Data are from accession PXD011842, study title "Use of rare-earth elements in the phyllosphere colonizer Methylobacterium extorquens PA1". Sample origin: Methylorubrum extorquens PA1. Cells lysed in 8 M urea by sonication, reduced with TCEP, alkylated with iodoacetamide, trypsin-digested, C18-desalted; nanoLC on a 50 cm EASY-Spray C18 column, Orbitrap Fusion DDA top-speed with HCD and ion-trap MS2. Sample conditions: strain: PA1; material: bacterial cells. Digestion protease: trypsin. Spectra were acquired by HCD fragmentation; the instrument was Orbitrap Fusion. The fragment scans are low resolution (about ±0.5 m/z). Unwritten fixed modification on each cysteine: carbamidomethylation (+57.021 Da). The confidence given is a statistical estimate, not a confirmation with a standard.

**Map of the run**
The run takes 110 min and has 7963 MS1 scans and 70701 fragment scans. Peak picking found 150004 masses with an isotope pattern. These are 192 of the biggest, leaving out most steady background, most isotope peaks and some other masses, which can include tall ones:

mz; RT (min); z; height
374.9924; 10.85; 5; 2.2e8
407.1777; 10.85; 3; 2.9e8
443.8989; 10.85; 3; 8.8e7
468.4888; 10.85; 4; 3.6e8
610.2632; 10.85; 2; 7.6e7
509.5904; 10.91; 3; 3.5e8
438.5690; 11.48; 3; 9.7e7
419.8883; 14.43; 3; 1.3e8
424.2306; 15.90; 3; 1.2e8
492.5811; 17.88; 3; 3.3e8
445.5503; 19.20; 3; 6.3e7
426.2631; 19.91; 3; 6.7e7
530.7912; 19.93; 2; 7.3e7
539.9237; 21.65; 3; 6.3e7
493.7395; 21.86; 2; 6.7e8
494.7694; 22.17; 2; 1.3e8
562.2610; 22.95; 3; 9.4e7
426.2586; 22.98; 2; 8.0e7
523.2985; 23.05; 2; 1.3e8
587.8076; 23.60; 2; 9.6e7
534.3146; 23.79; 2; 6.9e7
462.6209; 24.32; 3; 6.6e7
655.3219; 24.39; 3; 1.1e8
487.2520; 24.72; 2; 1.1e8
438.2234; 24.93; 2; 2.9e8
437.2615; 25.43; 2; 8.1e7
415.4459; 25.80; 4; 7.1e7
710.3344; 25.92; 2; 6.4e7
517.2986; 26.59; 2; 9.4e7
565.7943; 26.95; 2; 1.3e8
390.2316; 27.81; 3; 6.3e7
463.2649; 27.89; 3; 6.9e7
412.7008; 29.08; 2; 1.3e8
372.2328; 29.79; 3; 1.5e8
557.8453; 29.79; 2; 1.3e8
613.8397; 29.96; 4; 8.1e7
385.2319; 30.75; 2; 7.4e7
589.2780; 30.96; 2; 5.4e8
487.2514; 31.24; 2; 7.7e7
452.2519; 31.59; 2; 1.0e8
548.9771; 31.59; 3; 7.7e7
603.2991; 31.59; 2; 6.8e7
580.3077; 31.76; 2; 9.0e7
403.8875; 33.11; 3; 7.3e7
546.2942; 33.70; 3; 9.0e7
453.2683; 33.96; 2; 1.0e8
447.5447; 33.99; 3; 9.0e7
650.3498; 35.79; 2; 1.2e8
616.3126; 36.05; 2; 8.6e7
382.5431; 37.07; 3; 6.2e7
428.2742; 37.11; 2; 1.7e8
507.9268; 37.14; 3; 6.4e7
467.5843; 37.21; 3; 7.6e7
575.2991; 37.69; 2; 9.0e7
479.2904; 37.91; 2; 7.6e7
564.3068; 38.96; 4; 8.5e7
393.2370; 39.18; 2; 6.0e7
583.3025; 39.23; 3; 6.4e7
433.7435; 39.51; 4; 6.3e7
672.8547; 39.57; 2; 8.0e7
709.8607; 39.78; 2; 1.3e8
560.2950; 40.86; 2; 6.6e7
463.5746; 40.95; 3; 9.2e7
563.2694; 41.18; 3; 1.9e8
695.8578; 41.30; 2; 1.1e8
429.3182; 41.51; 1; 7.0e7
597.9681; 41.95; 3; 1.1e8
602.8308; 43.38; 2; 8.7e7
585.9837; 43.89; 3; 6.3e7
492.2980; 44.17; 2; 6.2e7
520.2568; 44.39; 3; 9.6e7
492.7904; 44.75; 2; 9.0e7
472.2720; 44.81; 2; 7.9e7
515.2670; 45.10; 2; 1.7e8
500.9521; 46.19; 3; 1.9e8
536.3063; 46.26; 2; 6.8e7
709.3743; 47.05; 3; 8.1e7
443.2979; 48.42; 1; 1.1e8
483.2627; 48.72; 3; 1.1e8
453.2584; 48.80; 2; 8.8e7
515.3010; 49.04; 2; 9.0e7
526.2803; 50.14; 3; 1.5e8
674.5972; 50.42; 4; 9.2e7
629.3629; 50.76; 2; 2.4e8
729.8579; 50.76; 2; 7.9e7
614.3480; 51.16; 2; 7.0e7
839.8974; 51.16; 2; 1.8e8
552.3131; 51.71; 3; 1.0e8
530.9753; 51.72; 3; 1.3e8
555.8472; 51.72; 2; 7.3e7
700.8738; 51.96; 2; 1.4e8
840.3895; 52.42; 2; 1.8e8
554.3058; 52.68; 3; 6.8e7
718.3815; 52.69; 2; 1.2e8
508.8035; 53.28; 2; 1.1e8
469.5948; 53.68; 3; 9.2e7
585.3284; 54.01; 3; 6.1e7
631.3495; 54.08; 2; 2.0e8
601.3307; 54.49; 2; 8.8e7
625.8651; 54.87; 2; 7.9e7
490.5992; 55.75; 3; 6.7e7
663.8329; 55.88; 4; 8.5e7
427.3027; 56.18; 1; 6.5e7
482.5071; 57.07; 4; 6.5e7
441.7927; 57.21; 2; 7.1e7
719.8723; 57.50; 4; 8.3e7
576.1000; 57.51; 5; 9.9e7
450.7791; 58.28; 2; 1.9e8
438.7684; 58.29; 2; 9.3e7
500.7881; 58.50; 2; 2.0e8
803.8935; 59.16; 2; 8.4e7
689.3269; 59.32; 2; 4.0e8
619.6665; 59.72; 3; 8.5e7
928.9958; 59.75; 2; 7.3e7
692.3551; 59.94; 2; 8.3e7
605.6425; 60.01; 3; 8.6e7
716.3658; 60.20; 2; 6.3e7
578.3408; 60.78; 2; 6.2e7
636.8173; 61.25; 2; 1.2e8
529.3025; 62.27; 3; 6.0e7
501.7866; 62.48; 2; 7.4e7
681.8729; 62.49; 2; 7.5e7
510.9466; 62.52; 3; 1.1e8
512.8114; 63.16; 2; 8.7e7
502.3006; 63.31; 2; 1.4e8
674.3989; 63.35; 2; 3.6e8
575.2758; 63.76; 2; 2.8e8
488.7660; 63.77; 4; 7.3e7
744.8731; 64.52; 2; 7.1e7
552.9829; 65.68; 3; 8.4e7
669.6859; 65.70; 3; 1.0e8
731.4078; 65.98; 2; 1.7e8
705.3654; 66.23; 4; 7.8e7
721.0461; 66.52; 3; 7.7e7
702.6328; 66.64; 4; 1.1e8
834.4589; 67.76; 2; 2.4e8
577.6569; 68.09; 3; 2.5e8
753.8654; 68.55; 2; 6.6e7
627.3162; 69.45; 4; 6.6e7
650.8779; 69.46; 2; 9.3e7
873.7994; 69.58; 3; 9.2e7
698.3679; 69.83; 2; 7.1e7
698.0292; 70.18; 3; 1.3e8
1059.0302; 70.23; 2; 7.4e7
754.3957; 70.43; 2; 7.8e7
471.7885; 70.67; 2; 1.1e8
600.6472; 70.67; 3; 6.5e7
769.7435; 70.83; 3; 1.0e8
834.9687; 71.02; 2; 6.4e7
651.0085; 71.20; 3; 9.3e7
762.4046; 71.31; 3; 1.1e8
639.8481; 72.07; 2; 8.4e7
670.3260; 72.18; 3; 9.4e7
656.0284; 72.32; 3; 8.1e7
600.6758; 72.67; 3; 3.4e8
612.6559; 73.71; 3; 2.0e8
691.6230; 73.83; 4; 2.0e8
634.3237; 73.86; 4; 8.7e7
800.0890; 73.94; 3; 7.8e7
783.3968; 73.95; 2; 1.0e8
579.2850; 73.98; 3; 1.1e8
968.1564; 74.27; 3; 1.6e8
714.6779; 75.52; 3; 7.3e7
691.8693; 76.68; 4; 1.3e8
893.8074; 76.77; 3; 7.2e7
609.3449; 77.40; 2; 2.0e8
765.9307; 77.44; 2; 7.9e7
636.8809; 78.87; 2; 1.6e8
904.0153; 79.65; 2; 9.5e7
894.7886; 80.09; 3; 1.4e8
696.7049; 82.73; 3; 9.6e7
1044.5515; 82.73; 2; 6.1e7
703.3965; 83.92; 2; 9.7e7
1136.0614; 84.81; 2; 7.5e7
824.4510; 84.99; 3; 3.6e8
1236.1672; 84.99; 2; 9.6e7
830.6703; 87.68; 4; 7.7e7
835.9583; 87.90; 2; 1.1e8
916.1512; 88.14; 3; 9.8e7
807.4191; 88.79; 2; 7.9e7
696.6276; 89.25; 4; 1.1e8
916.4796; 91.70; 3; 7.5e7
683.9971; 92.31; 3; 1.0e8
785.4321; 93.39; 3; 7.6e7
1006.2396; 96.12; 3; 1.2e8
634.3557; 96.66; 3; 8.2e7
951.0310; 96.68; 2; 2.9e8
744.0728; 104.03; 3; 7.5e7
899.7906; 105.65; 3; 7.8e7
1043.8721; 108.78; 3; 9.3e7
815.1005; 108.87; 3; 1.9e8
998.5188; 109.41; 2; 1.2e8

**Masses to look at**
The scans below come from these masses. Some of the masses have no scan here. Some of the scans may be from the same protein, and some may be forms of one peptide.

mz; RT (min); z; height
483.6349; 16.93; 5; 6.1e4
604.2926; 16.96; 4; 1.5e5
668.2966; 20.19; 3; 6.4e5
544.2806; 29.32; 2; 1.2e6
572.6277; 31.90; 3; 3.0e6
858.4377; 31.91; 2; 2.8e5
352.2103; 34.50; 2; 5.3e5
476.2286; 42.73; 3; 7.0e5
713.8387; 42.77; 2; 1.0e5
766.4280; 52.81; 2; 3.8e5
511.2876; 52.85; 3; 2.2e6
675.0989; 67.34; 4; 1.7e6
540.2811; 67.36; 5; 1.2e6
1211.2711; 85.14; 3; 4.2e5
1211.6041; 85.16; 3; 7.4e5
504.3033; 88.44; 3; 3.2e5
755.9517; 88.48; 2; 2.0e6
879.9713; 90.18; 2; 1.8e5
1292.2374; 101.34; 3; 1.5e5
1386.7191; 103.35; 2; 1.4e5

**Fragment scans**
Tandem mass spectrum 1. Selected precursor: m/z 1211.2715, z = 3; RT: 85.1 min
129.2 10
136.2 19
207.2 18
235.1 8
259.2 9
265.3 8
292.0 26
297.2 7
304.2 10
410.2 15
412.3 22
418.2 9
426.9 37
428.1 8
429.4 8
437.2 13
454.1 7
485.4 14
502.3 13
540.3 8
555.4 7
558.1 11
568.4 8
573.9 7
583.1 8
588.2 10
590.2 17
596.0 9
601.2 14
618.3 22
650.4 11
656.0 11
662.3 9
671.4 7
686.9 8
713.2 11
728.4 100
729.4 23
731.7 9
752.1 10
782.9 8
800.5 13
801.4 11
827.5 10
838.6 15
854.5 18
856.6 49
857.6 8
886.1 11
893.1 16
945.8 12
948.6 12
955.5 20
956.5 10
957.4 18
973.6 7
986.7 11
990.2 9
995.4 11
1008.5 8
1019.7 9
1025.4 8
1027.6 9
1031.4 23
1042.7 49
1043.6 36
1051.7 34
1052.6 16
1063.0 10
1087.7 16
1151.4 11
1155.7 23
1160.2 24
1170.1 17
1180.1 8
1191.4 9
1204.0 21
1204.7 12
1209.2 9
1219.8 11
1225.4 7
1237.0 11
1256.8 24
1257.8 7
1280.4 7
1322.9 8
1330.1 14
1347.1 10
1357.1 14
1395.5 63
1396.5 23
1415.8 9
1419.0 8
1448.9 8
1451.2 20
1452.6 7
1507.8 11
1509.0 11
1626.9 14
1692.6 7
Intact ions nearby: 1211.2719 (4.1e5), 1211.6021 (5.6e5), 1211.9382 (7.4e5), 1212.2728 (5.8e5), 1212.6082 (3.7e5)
Sequence: SFGYYILENQVTDLPAKDYSATISVQPEGAQAR 0.99
Protein: MxaD family protein (BK022_17690, A0A1S1P326, Methylorubrum extorquens)
Matched peaks:
502.3,y5
728.4,y7
856.6,y8
955.5,y9
1042.7,y10
1155.7,y11
1256.8,y12
995.4,y19(2+)
1051.7,y20(2+)
1209.2,y23(2+)
1451.2,y27(2+)
1507.8,y28(2+)
235.1,b2
618.3,b5
973.6,b8
1087.7,b9
1415.8,b12
1452.6,b26(2+)
428.1,y4-NH3
485.4,y5-NH3
437.2,b4-H2O
207.2,a2
1330.1,y25(2+) or b24-H2O(2+)
136.2,Imm-Y
729.4,y7+i
857.6,y8+i
956.5,y9+i
1043.6,y10+i
1257.8,y12+i

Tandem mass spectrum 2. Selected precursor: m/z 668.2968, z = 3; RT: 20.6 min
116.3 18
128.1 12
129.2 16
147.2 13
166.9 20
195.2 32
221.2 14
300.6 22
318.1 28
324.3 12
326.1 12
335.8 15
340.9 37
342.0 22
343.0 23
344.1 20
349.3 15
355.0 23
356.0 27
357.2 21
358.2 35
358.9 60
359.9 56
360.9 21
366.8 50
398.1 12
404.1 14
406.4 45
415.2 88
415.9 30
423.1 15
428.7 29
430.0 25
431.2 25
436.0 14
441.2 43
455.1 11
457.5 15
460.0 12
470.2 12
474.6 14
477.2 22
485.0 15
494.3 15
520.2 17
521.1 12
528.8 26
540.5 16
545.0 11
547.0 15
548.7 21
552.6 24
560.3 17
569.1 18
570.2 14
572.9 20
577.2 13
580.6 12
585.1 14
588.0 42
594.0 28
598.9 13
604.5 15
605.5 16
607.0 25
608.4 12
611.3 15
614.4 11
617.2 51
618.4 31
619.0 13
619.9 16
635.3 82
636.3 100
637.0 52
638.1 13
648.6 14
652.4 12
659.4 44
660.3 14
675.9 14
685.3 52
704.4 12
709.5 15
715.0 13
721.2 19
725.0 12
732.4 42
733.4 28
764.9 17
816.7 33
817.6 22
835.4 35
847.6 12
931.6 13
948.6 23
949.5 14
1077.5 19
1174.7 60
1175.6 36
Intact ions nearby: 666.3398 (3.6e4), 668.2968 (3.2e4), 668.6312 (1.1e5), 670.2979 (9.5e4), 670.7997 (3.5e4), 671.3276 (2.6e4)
Sequence: GHPNNDPPPELNDENSEK 0.99
Protein: MxaD family protein (BK022_17690, A0A1S1P326, Methylorubrum extorquens)
Matched peaks:
147.2,y1
477.2,y4
721.2,y6
835.4,y7
948.6,y8
1077.5,y9
1174.7,y10
588.0,y10(2+)
636.3,y11(2+)
195.2,b2
635.3,b6
732.4,b7
366.8,b7(2+)
415.2,b8(2+)
585.1,b11(2+)
129.2,y1-H2O
704.4,y6-NH3 or a7
949.5,y8+i
1175.6,y10+i

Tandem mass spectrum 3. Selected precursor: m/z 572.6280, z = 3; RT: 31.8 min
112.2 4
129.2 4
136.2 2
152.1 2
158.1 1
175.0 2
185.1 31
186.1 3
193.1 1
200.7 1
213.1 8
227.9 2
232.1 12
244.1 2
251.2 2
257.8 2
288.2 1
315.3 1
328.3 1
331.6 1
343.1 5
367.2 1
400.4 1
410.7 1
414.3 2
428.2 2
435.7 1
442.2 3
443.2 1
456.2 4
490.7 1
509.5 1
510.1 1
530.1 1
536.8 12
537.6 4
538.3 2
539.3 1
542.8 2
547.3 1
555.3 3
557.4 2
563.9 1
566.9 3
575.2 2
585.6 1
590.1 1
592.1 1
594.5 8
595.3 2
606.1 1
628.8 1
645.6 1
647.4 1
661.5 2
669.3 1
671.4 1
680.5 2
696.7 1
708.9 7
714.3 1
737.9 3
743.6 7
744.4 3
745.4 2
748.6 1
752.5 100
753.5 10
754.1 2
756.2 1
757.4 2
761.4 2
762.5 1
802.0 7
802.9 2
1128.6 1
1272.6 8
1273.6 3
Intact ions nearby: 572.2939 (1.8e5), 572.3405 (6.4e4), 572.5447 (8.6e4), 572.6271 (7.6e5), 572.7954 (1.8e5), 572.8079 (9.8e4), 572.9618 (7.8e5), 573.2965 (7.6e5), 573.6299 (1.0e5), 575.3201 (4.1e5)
Sequence: LVSGGDDGRVVATAADGR 0.99
Protein: WD40 repeat domain-containing protein (KEC54_13135, A0AAX3WLX4, Methylorubrum extorquens)
Matched peaks:
232.1,y2
536.8,y11(2+)
594.5,y12(2+)
708.9,y15(2+)
752.5,y16(2+)
802.0,y17(2+)
213.1,b2
185.1,a2
566.9,precursor-H2O(3+)

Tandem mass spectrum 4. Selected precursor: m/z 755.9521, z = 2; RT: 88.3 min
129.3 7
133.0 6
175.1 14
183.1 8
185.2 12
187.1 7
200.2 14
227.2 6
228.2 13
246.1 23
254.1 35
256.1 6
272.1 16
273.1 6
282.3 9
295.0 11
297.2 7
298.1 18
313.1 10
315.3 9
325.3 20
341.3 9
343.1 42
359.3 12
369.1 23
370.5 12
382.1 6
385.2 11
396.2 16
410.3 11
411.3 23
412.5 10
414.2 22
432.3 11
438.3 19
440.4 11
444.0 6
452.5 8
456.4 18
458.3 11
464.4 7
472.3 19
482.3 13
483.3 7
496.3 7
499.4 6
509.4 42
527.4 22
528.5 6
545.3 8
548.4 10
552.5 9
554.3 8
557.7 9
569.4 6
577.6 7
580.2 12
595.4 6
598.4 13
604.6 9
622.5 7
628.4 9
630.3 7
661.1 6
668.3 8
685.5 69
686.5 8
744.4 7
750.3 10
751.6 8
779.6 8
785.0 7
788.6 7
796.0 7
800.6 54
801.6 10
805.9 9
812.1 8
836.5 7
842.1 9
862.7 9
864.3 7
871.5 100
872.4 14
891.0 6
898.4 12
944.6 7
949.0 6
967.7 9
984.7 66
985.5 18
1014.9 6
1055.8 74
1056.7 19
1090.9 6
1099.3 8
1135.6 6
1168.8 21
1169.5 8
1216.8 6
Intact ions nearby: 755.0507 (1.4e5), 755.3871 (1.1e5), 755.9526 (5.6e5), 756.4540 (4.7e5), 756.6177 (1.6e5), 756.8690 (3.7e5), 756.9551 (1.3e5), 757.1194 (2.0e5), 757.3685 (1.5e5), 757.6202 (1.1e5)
Sequence: GTLALALADGGVLLAR 0.99
Protein: WD40 repeat domain-containing protein (KEC54_13135, A0AAX3WLX4, Methylorubrum extorquens)
Matched peaks:
175.1,y1
246.1,y2
359.3,y3
472.3,y4
628.4,y6
685.5,y7
800.6,y8
871.5,y9
984.7,y10
1055.8,y11
1168.8,y12
272.1,b3
343.1,b4
456.4,b5
527.4,b6
228.2,y2-H2O
341.3,y3-H2O
554.3,y5-NH3
967.7,y10-NH3
254.1,b3-H2O
325.3,b4-H2O
438.3,b5-H2O
509.4,b6-H2O
622.5,b7-H2O
315.3,a4
499.4,a6
686.5,y7+i
801.6,y8+i
872.4,y9+i
985.5,y10+i
1056.7,y11+i

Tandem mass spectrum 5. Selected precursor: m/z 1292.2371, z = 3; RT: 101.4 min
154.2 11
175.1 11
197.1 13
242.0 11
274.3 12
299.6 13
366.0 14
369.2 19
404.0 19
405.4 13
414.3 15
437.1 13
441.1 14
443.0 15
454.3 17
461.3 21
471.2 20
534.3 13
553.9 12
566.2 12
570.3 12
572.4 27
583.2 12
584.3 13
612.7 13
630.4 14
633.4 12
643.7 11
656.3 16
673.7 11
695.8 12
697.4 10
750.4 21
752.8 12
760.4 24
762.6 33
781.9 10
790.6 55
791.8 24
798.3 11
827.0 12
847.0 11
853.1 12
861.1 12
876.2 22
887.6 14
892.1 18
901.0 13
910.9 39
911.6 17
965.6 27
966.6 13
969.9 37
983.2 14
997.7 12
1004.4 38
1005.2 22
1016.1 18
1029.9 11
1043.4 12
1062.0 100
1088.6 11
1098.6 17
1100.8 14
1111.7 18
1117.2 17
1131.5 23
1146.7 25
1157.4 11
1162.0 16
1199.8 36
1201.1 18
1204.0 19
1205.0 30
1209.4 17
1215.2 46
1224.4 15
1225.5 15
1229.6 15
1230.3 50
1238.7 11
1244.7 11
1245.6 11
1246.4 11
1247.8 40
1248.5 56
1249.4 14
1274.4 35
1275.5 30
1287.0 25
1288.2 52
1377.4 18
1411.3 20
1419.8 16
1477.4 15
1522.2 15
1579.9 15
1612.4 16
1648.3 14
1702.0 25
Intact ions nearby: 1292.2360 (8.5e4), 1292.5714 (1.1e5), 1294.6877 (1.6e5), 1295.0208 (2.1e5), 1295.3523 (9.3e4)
Sequence: none found

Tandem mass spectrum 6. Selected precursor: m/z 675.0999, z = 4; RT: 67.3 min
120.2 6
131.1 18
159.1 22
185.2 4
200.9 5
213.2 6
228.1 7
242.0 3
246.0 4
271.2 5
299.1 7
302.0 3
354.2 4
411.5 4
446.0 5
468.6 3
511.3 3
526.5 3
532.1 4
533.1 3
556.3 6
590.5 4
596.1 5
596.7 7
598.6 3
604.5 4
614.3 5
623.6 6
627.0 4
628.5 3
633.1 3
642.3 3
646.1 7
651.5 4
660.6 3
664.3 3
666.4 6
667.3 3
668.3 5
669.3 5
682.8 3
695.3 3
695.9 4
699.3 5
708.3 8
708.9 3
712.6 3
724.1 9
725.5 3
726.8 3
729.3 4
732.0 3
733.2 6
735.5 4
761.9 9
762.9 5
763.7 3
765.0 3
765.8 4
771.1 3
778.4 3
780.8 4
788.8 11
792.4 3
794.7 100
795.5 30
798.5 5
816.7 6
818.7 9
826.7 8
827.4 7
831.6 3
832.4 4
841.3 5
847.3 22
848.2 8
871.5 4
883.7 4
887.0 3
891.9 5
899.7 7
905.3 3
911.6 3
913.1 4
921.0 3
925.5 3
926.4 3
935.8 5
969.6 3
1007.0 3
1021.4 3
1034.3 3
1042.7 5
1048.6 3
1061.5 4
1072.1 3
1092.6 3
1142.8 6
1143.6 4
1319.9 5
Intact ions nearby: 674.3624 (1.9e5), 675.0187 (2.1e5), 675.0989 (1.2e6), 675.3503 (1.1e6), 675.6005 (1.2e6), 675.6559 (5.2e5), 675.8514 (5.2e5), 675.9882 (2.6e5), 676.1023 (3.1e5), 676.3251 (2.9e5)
Sequence: SASAPSLTDHVADIAAGAHVTAAHWLK 0.99
Protein: WD40 repeat domain-containing protein (KEC54_13135, A0AAX3WLX4, Methylorubrum extorquens)
Matched peaks:
725.5,y6
794.7,y23(3+)
847.3,y25(3+)
246.0,b3
614.3,b7
818.7,b18(2+)
708.3,y6-NH3
131.1,a2
788.8,y23-H2O(3+) or y23-NH3(3+)

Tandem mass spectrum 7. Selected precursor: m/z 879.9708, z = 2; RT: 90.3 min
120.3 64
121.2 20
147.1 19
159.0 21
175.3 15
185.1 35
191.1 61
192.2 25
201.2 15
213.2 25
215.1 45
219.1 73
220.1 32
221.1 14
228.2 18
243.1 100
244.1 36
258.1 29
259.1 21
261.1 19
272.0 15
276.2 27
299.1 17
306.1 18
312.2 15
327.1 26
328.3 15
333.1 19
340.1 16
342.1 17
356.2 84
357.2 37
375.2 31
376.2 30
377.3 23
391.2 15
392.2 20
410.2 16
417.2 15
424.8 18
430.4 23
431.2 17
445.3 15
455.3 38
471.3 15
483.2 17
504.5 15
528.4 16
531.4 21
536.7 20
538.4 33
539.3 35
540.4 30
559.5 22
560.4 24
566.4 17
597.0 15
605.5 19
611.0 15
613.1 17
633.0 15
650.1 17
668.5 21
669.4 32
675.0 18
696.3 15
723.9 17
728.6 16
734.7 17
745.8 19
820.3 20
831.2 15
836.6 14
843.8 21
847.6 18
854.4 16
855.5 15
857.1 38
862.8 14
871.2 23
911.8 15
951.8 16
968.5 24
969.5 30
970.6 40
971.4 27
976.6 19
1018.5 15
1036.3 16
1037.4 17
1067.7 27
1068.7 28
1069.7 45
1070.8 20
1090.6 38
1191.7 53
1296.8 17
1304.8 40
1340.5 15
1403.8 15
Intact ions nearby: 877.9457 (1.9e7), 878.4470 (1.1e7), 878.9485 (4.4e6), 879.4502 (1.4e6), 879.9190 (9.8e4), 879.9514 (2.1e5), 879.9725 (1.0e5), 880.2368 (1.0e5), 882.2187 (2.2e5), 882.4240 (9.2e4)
Sequence: IELVLTNEELDLAMR 0.99
Protein: LysR family transcriptional regulator (BK022_18770, A0A1S1NXM7, Methylorubrum extorquens)
Matched peaks:
306.1,y2
976.6,y8
1090.6,y9
1191.7,y10
1304.8,y11
1403.8,y12
243.1,b2
356.2,b3
455.3,b4
669.4,b6
215.1,a2
871.2,precursor-H2O(2+)

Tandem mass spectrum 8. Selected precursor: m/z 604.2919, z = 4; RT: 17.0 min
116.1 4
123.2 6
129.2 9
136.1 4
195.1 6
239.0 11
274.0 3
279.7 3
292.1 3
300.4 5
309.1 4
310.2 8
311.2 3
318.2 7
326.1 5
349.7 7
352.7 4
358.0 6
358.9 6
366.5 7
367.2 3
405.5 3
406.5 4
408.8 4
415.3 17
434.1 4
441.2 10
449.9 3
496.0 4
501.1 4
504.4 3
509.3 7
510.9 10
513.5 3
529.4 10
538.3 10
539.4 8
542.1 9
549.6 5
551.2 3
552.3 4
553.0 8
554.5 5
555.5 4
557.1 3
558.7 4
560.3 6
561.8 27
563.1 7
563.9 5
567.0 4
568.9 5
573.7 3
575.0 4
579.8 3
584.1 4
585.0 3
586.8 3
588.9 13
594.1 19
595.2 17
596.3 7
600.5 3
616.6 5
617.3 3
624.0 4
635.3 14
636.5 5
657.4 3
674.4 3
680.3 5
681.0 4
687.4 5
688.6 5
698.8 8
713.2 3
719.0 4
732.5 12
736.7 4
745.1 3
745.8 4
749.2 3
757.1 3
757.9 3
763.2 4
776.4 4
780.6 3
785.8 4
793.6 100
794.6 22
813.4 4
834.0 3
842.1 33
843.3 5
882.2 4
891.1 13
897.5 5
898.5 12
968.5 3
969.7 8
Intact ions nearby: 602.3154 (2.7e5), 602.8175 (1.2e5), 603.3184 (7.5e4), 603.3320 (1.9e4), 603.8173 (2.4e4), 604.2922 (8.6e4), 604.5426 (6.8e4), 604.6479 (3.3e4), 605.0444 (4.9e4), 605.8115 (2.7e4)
Against scan 2, this peptide measures about 411.27 Da heavier. Recurring here: scan 2's b2, b6, b7 and b8(2+). Moved by the same mass, divided by the ion's charge: that scan's y10(2+) to 793.6 (y13(2+) here), y11(2+) to 842.1 (y14(2+) here).
Sequence: GHPNNDPPPELNDENSEKRVR 0.99
Protein: MxaD family protein (BK022_17690, A0A1S1P326, Methylorubrum extorquens)
Matched peaks:
687.4,y5
793.6,y13(2+)
529.4,y13(3+)
842.1,y14(2+)
561.8,y14(3+)
594.1,y15(3+)
195.1,b2
292.1,b3
635.3,b6
732.5,b7
415.3,b8(2+)
898.5,a9

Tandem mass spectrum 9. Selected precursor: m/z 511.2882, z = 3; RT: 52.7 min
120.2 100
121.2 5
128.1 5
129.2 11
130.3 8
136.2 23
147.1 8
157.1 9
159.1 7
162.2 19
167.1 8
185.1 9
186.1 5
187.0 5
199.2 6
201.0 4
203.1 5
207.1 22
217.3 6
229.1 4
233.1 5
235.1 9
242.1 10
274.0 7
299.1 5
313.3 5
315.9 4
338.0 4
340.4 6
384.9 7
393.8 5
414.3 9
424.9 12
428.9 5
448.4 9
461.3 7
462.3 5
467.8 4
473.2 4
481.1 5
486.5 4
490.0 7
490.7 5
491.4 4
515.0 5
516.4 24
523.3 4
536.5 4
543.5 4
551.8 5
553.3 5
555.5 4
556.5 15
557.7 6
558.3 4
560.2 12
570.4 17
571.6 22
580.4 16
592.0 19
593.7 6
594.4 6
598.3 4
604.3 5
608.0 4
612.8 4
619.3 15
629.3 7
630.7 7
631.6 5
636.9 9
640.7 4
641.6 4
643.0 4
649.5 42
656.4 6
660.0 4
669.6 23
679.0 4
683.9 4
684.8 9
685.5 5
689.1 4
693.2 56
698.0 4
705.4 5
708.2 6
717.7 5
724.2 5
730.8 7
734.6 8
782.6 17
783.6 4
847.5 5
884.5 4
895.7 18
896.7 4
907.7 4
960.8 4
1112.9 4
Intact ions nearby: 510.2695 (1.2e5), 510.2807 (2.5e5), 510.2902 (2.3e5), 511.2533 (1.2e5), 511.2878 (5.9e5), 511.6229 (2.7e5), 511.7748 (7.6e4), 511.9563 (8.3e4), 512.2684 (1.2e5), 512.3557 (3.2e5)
Sequence: FSDASELLVRPAVK 0.99
Protein: WD40 repeat domain-containing protein (KEC54_13135, A0AAX3WLX4, Methylorubrum extorquens)
Matched peaks:
147.1,y1
414.3,y4
570.4,y5
669.6,y6
782.6,y7
895.7,y8
448.4,y8(2+)
556.5,y10(2+)
592.0,y11(2+)
649.5,y12(2+)
693.2,y13(2+)
235.1,b2
560.2,b10(2+)
129.2,y1-H2O
619.3,b6-H2O
120.2,Imm-F
783.6,y7+i
896.7,y8+i

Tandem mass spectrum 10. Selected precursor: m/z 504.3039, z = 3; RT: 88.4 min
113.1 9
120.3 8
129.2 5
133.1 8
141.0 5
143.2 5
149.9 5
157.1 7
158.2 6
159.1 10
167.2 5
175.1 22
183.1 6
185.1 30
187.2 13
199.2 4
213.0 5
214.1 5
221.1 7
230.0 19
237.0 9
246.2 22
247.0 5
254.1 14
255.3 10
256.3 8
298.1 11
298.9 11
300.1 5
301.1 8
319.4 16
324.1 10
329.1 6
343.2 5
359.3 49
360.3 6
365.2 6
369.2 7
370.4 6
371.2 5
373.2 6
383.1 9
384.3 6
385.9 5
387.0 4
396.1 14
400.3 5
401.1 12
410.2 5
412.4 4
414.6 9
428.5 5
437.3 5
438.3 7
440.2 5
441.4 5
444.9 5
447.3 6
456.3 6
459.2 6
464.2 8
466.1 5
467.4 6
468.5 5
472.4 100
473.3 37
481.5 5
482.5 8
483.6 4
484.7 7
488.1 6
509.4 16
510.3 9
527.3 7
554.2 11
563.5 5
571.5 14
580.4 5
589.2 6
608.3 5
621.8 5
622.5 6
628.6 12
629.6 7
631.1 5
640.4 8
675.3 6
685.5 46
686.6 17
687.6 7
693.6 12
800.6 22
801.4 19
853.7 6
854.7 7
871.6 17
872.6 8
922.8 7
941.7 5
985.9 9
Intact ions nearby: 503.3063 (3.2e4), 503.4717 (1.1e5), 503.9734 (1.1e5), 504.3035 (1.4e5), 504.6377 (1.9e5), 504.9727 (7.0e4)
The same neutral mass as scan 4, at another charge and at about the same time. Shared peaks include that scan's b6, y1, y2, y3, y4, y7, y8 and y9.
Sequence: GTLALALADGGVLLAR 0.99
Protein: WD40 repeat domain-containing protein (KEC54_13135, A0AAX3WLX4, Methylorubrum extorquens)
Matched peaks:
175.1,y1
246.2,y2
359.3,y3
472.4,y4
237.0,y4(2+)
571.5,y5
685.5,y7
800.6,y8
401.1,y8(2+)
871.6,y9
159.1,b2
343.2,b4
456.3,b5
527.3,b6
640.4,b7
157.1,y1-H2O
254.1,b3-H2O
509.4,b6-H2O
622.5,b7-H2O
360.3,y3+i
473.3,y4+i
686.6,y7+i
872.6,y9+i

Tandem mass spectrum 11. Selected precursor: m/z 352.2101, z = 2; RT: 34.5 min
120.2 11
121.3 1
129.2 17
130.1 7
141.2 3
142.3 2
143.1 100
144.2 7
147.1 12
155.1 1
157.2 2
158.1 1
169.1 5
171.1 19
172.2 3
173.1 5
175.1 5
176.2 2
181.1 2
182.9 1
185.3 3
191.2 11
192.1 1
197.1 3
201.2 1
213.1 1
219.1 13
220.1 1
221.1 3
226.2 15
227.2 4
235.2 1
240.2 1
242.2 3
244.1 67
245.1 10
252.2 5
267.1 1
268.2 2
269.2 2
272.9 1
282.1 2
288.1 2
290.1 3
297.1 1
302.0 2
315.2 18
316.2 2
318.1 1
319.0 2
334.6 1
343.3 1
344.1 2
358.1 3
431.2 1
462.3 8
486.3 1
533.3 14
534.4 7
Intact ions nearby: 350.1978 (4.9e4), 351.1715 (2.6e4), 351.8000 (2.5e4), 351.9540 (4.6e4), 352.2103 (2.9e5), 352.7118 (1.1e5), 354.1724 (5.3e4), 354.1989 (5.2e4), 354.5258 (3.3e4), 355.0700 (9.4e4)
Sequence: GLAFAPK 0.98
Protein: WD40 repeat domain-containing protein (KEC54_13135, A0AAX3WLX4, Methylorubrum extorquens)
Matched peaks:
147.1,y1
244.1,y2
315.2,y3
462.3,y4
533.3,y5
171.1,b2
242.2,b3
226.2,y2-H2O
143.1,a2
120.2,Imm-F

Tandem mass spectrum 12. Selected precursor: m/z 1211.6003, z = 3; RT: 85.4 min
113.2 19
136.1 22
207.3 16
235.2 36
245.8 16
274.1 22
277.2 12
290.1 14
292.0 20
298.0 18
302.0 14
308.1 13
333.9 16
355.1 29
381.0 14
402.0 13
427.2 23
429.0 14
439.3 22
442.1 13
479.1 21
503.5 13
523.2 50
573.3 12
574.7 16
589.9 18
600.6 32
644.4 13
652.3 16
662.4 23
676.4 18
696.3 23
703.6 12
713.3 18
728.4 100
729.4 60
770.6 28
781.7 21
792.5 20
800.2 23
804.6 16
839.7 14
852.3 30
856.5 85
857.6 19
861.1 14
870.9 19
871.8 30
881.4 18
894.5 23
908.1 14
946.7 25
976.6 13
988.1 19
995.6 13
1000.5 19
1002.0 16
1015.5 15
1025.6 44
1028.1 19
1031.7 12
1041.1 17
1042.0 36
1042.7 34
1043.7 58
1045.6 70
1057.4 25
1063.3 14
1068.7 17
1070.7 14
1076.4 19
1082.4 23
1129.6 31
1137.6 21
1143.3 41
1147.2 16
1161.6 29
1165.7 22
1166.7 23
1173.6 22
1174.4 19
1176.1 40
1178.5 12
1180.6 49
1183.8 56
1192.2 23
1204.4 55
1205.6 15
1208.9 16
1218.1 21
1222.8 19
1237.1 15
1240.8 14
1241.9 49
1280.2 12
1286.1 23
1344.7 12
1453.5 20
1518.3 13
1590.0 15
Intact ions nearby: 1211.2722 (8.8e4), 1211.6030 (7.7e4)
Sequence: SFGYYILENEVTDLPAKDYSATISVQPEGAQAR 0.30; SFGYYILENQVTDLPAKDYSATISVQPEGAQ(deam)AR 0.10
The evidence is split between these peptides.
Matched peaks under the best match:
728.4,y7
856.5,y8
429.0,y8(2+)
1042.7,y10
946.7,y18(2+)
1590.0,y29(2+)
235.2,b2
1453.5,b26(2+)
1025.6,y10-NH3
1137.6,y11-H2O
274.1,b3-H2O
207.3,a2
427.2,y4-H2O or a4
136.1,Imm-Y
729.4,y7+i
857.6,y8+i

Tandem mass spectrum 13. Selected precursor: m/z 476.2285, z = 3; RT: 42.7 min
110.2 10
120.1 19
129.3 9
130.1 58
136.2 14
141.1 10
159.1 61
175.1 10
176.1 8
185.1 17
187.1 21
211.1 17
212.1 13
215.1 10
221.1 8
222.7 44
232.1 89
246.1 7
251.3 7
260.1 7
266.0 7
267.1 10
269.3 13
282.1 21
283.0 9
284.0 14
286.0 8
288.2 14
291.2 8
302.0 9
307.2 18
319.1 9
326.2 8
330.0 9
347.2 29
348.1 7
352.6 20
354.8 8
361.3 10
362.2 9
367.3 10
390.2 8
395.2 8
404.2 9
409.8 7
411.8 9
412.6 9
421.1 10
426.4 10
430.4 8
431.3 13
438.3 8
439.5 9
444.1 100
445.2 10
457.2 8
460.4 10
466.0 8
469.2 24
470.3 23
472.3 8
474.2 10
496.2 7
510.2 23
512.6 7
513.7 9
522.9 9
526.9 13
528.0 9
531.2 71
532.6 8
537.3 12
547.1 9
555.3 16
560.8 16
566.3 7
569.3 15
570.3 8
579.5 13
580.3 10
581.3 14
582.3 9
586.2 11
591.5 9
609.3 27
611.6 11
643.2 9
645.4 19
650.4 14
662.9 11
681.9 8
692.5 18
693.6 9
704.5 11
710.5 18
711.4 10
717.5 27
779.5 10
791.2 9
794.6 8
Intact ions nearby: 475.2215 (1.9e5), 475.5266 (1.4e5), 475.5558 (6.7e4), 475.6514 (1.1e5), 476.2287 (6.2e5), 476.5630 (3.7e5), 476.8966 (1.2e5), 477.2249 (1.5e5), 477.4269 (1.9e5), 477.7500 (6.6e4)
Sequence: GSHLDVTWSPDGR 0.99
Protein: WD40 repeat domain-containing protein (KEC54_13135, A0AAX3WLX4, Methylorubrum extorquens)
Matched peaks:
175.1,y1
232.1,y2
347.2,y3
444.1,y4
222.7,y4(2+)
531.2,y5
409.8,y7(2+)
457.2,y12(3+)
282.1,b3
395.2,b4
510.2,b5
609.3,b6
215.1,y2-NH3
159.1,Imm-W
445.2,y4+i

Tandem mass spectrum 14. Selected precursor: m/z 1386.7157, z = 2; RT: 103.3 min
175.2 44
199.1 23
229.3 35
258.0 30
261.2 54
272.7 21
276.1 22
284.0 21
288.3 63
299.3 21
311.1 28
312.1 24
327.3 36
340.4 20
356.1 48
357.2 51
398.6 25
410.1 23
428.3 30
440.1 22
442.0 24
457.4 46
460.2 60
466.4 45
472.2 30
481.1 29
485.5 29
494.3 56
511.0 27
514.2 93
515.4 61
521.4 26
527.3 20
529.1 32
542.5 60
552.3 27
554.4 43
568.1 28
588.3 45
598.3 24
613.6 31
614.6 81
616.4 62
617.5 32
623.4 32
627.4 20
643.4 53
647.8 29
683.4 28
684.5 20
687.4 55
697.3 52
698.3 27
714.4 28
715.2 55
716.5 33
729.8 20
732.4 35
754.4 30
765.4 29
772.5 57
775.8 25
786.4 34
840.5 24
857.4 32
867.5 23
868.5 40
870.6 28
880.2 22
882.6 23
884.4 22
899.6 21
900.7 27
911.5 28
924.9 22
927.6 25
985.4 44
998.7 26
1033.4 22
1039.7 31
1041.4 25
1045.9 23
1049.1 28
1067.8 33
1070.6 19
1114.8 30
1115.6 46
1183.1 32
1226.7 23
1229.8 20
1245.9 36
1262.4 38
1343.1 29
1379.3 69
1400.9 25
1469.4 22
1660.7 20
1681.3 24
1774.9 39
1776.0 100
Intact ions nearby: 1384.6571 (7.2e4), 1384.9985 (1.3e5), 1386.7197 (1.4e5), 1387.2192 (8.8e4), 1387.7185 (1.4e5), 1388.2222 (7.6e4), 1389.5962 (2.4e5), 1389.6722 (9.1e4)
Sequence: AMEAGVGVGILPDYAVDGNESLVQVLR 0.90
Protein: LysR family transcriptional regulator (BK022_18770, A0A1S1NXM7, Methylorubrum extorquens)
Matched peaks:
288.3,y2
614.6,y5
1114.8,y10
1229.8,y11
1774.9,y16
460.2,b5
616.4,b7
715.2,b8
772.5,b9
998.7,b11
598.3,b7-H2O
754.4,b9-H2O
867.5,b10-H2O
175.2,y1 or a2
617.5,b7+i

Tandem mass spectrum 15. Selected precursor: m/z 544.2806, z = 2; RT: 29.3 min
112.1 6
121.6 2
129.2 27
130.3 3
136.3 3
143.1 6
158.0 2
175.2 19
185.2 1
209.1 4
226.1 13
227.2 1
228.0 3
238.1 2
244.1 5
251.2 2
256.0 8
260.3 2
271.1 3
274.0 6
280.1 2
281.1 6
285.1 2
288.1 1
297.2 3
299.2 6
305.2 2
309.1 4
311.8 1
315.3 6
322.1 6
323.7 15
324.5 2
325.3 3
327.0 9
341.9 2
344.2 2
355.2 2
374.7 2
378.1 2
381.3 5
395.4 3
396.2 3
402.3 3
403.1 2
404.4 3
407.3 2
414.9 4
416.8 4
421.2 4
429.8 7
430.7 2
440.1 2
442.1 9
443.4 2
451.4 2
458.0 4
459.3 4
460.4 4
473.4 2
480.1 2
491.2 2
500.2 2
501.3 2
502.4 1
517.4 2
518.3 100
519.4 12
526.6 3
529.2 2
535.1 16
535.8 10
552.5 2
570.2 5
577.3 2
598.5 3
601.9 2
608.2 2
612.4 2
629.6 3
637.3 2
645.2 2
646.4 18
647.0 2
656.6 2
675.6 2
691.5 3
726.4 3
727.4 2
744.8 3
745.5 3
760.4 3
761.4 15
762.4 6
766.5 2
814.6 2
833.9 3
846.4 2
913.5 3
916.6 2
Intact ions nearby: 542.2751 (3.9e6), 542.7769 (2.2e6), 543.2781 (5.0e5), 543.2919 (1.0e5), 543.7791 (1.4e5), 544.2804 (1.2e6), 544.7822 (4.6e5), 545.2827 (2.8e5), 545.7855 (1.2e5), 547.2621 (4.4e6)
Sequence: (pyro)-QGSADKPVFR 0.99
Protein: MxaD family protein (BK022_17690, A0A1S1P326, Methylorubrum extorquens)
Matched peaks:
175.2,y1
322.1,y2
421.2,y3
518.3,y4
646.4,y5
323.7,y5(2+)
761.4,y6
112.1,b1
256.0,b3
327.0,b4
442.1,b5
570.2,b6
913.5,b9
305.2,y2-NH3
501.3,y4-NH3
309.1,b4-H2O
299.2,a4
535.1,precursor-H2O(2+)
519.4,y4+i
762.4,y6+i

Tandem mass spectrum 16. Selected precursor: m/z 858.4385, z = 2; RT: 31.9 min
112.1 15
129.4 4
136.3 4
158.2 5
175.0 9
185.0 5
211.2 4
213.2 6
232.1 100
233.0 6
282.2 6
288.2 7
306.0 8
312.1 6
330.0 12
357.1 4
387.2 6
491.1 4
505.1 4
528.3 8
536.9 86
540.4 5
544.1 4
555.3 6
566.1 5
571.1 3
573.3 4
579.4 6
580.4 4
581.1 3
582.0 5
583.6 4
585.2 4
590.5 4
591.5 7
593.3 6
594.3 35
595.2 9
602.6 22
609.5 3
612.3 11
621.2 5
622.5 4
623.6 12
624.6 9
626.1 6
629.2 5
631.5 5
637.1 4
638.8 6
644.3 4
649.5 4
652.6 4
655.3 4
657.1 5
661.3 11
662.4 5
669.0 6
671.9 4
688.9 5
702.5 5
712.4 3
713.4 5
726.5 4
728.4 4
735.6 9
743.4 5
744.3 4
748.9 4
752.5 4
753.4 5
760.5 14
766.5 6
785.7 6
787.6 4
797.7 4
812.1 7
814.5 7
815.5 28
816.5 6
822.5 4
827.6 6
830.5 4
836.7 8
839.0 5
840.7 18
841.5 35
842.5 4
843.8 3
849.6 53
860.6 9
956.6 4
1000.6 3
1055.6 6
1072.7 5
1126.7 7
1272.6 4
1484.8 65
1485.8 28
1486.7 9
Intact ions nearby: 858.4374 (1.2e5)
Same neutral mass as scan 3, at another charge and at about the same time. Recurring here: scan 3's b2, y2, y11(2+) and y12(2+).
Sequence: LVSGGDDGRVVATAADGR 0.99
Protein: WD40 repeat domain-containing protein (KEC54_13135, A0AAX3WLX4, Methylorubrum extorquens)
Matched peaks:
175.0,y1
232.1,y2
661.3,y7
760.5,y8
1072.7,y11
536.9,y11(2+)
594.3,y12(2+)
213.2,b2
357.1,b4
1126.7,b12
1484.8,b16
158.2,y1-NH3
573.3,y6-NH3
282.2,b3-H2O
849.6,precursor-H2O(2+)
662.4,y7+i
1485.8,b16+i

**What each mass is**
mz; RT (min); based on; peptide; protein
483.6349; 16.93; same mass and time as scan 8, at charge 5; GHPNNDPPPELNDENSEKRVR; MxaD family protein (A0A1S1P326)
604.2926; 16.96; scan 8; GHPNNDPPPELNDENSEKRVR; MxaD family protein (A0A1S1P326)
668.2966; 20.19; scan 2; GHPNNDPPPELNDENSEK; MxaD family protein (A0A1S1P326)
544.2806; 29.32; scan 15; (pyro)-QGSADKPVFR; MxaD family protein (A0A1S1P326)
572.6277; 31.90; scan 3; LVSGGDDGRVVATAADGR; WD40 repeat domain-containing protein (A0AAX3WLX4)
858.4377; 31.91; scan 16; LVSGGDDGRVVATAADGR; WD40 repeat domain-containing protein (A0AAX3WLX4)
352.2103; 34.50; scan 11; GLAFAPK; WD40 repeat domain-containing protein (A0AAX3WLX4)
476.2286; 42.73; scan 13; GSHLDVTWSPDGR; WD40 repeat domain-containing protein (A0AAX3WLX4)
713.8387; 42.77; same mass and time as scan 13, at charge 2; GSHLDVTWSPDGR; WD40 repeat domain-containing protein (A0AAX3WLX4)
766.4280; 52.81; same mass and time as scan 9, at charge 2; FSDASELLVRPAVK; WD40 repeat domain-containing protein (A0AAX3WLX4)
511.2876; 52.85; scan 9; FSDASELLVRPAVK; WD40 repeat domain-containing protein (A0AAX3WLX4)
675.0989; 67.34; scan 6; SASAPSLTDHVADIAAGAHVTAAHWLK; WD40 repeat domain-containing protein (A0AAX3WLX4)
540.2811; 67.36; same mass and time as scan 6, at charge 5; SASAPSLTDHVADIAAGAHVTAAHWLK; WD40 repeat domain-containing protein (A0AAX3WLX4)
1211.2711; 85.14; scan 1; SFGYYILENQVTDLPAKDYSATISVQPEGAQAR; MxaD family protein (A0A1S1P326)
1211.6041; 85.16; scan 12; SFGYYILENEVTDLPAKDYSATISVQPEGAQAR (only a guess); -
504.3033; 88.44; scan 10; GTLALALADGGVLLAR; WD40 repeat domain-containing protein (A0AAX3WLX4)
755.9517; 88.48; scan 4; GTLALALADGGVLLAR; WD40 repeat domain-containing protein (A0AAX3WLX4)
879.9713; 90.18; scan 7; IELVLTNEELDLAMR; LysR family transcriptional regulator (A0A1S1NXM7)
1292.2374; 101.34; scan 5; unknown; -
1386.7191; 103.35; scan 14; AMEAGVGVGILPDYAVDGNESLVQVLR; LysR family transcriptional regulator (A0A1S1NXM7)

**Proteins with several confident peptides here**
- Scans 1, 2, 8 and 15: 4 peptides of MxaD family protein (BK022_17690, A0A1S1P326, Methylorubrum extorquens). These scans cover residues 65-74, 96-128 and 138-158 of its 177 residues.
- Scans 3, 4, 6, 9, 10, 11, 13 and 16: 6 peptides of WD40 repeat domain-containing protein (KEC54_13135, A0AAX3WLX4, Methylorubrum extorquens). These scans cover residues 2-44, 69-86, 138-144, 174-186 and 290-303 of its 335 residues.
- Scans 7 and 14: 2 peptides of LysR family transcriptional regulator (BK022_18770, A0A1S1NXM7, Methylorubrum extorquens). These scans cover residues 122-136 and 231-257 of its 296 residues.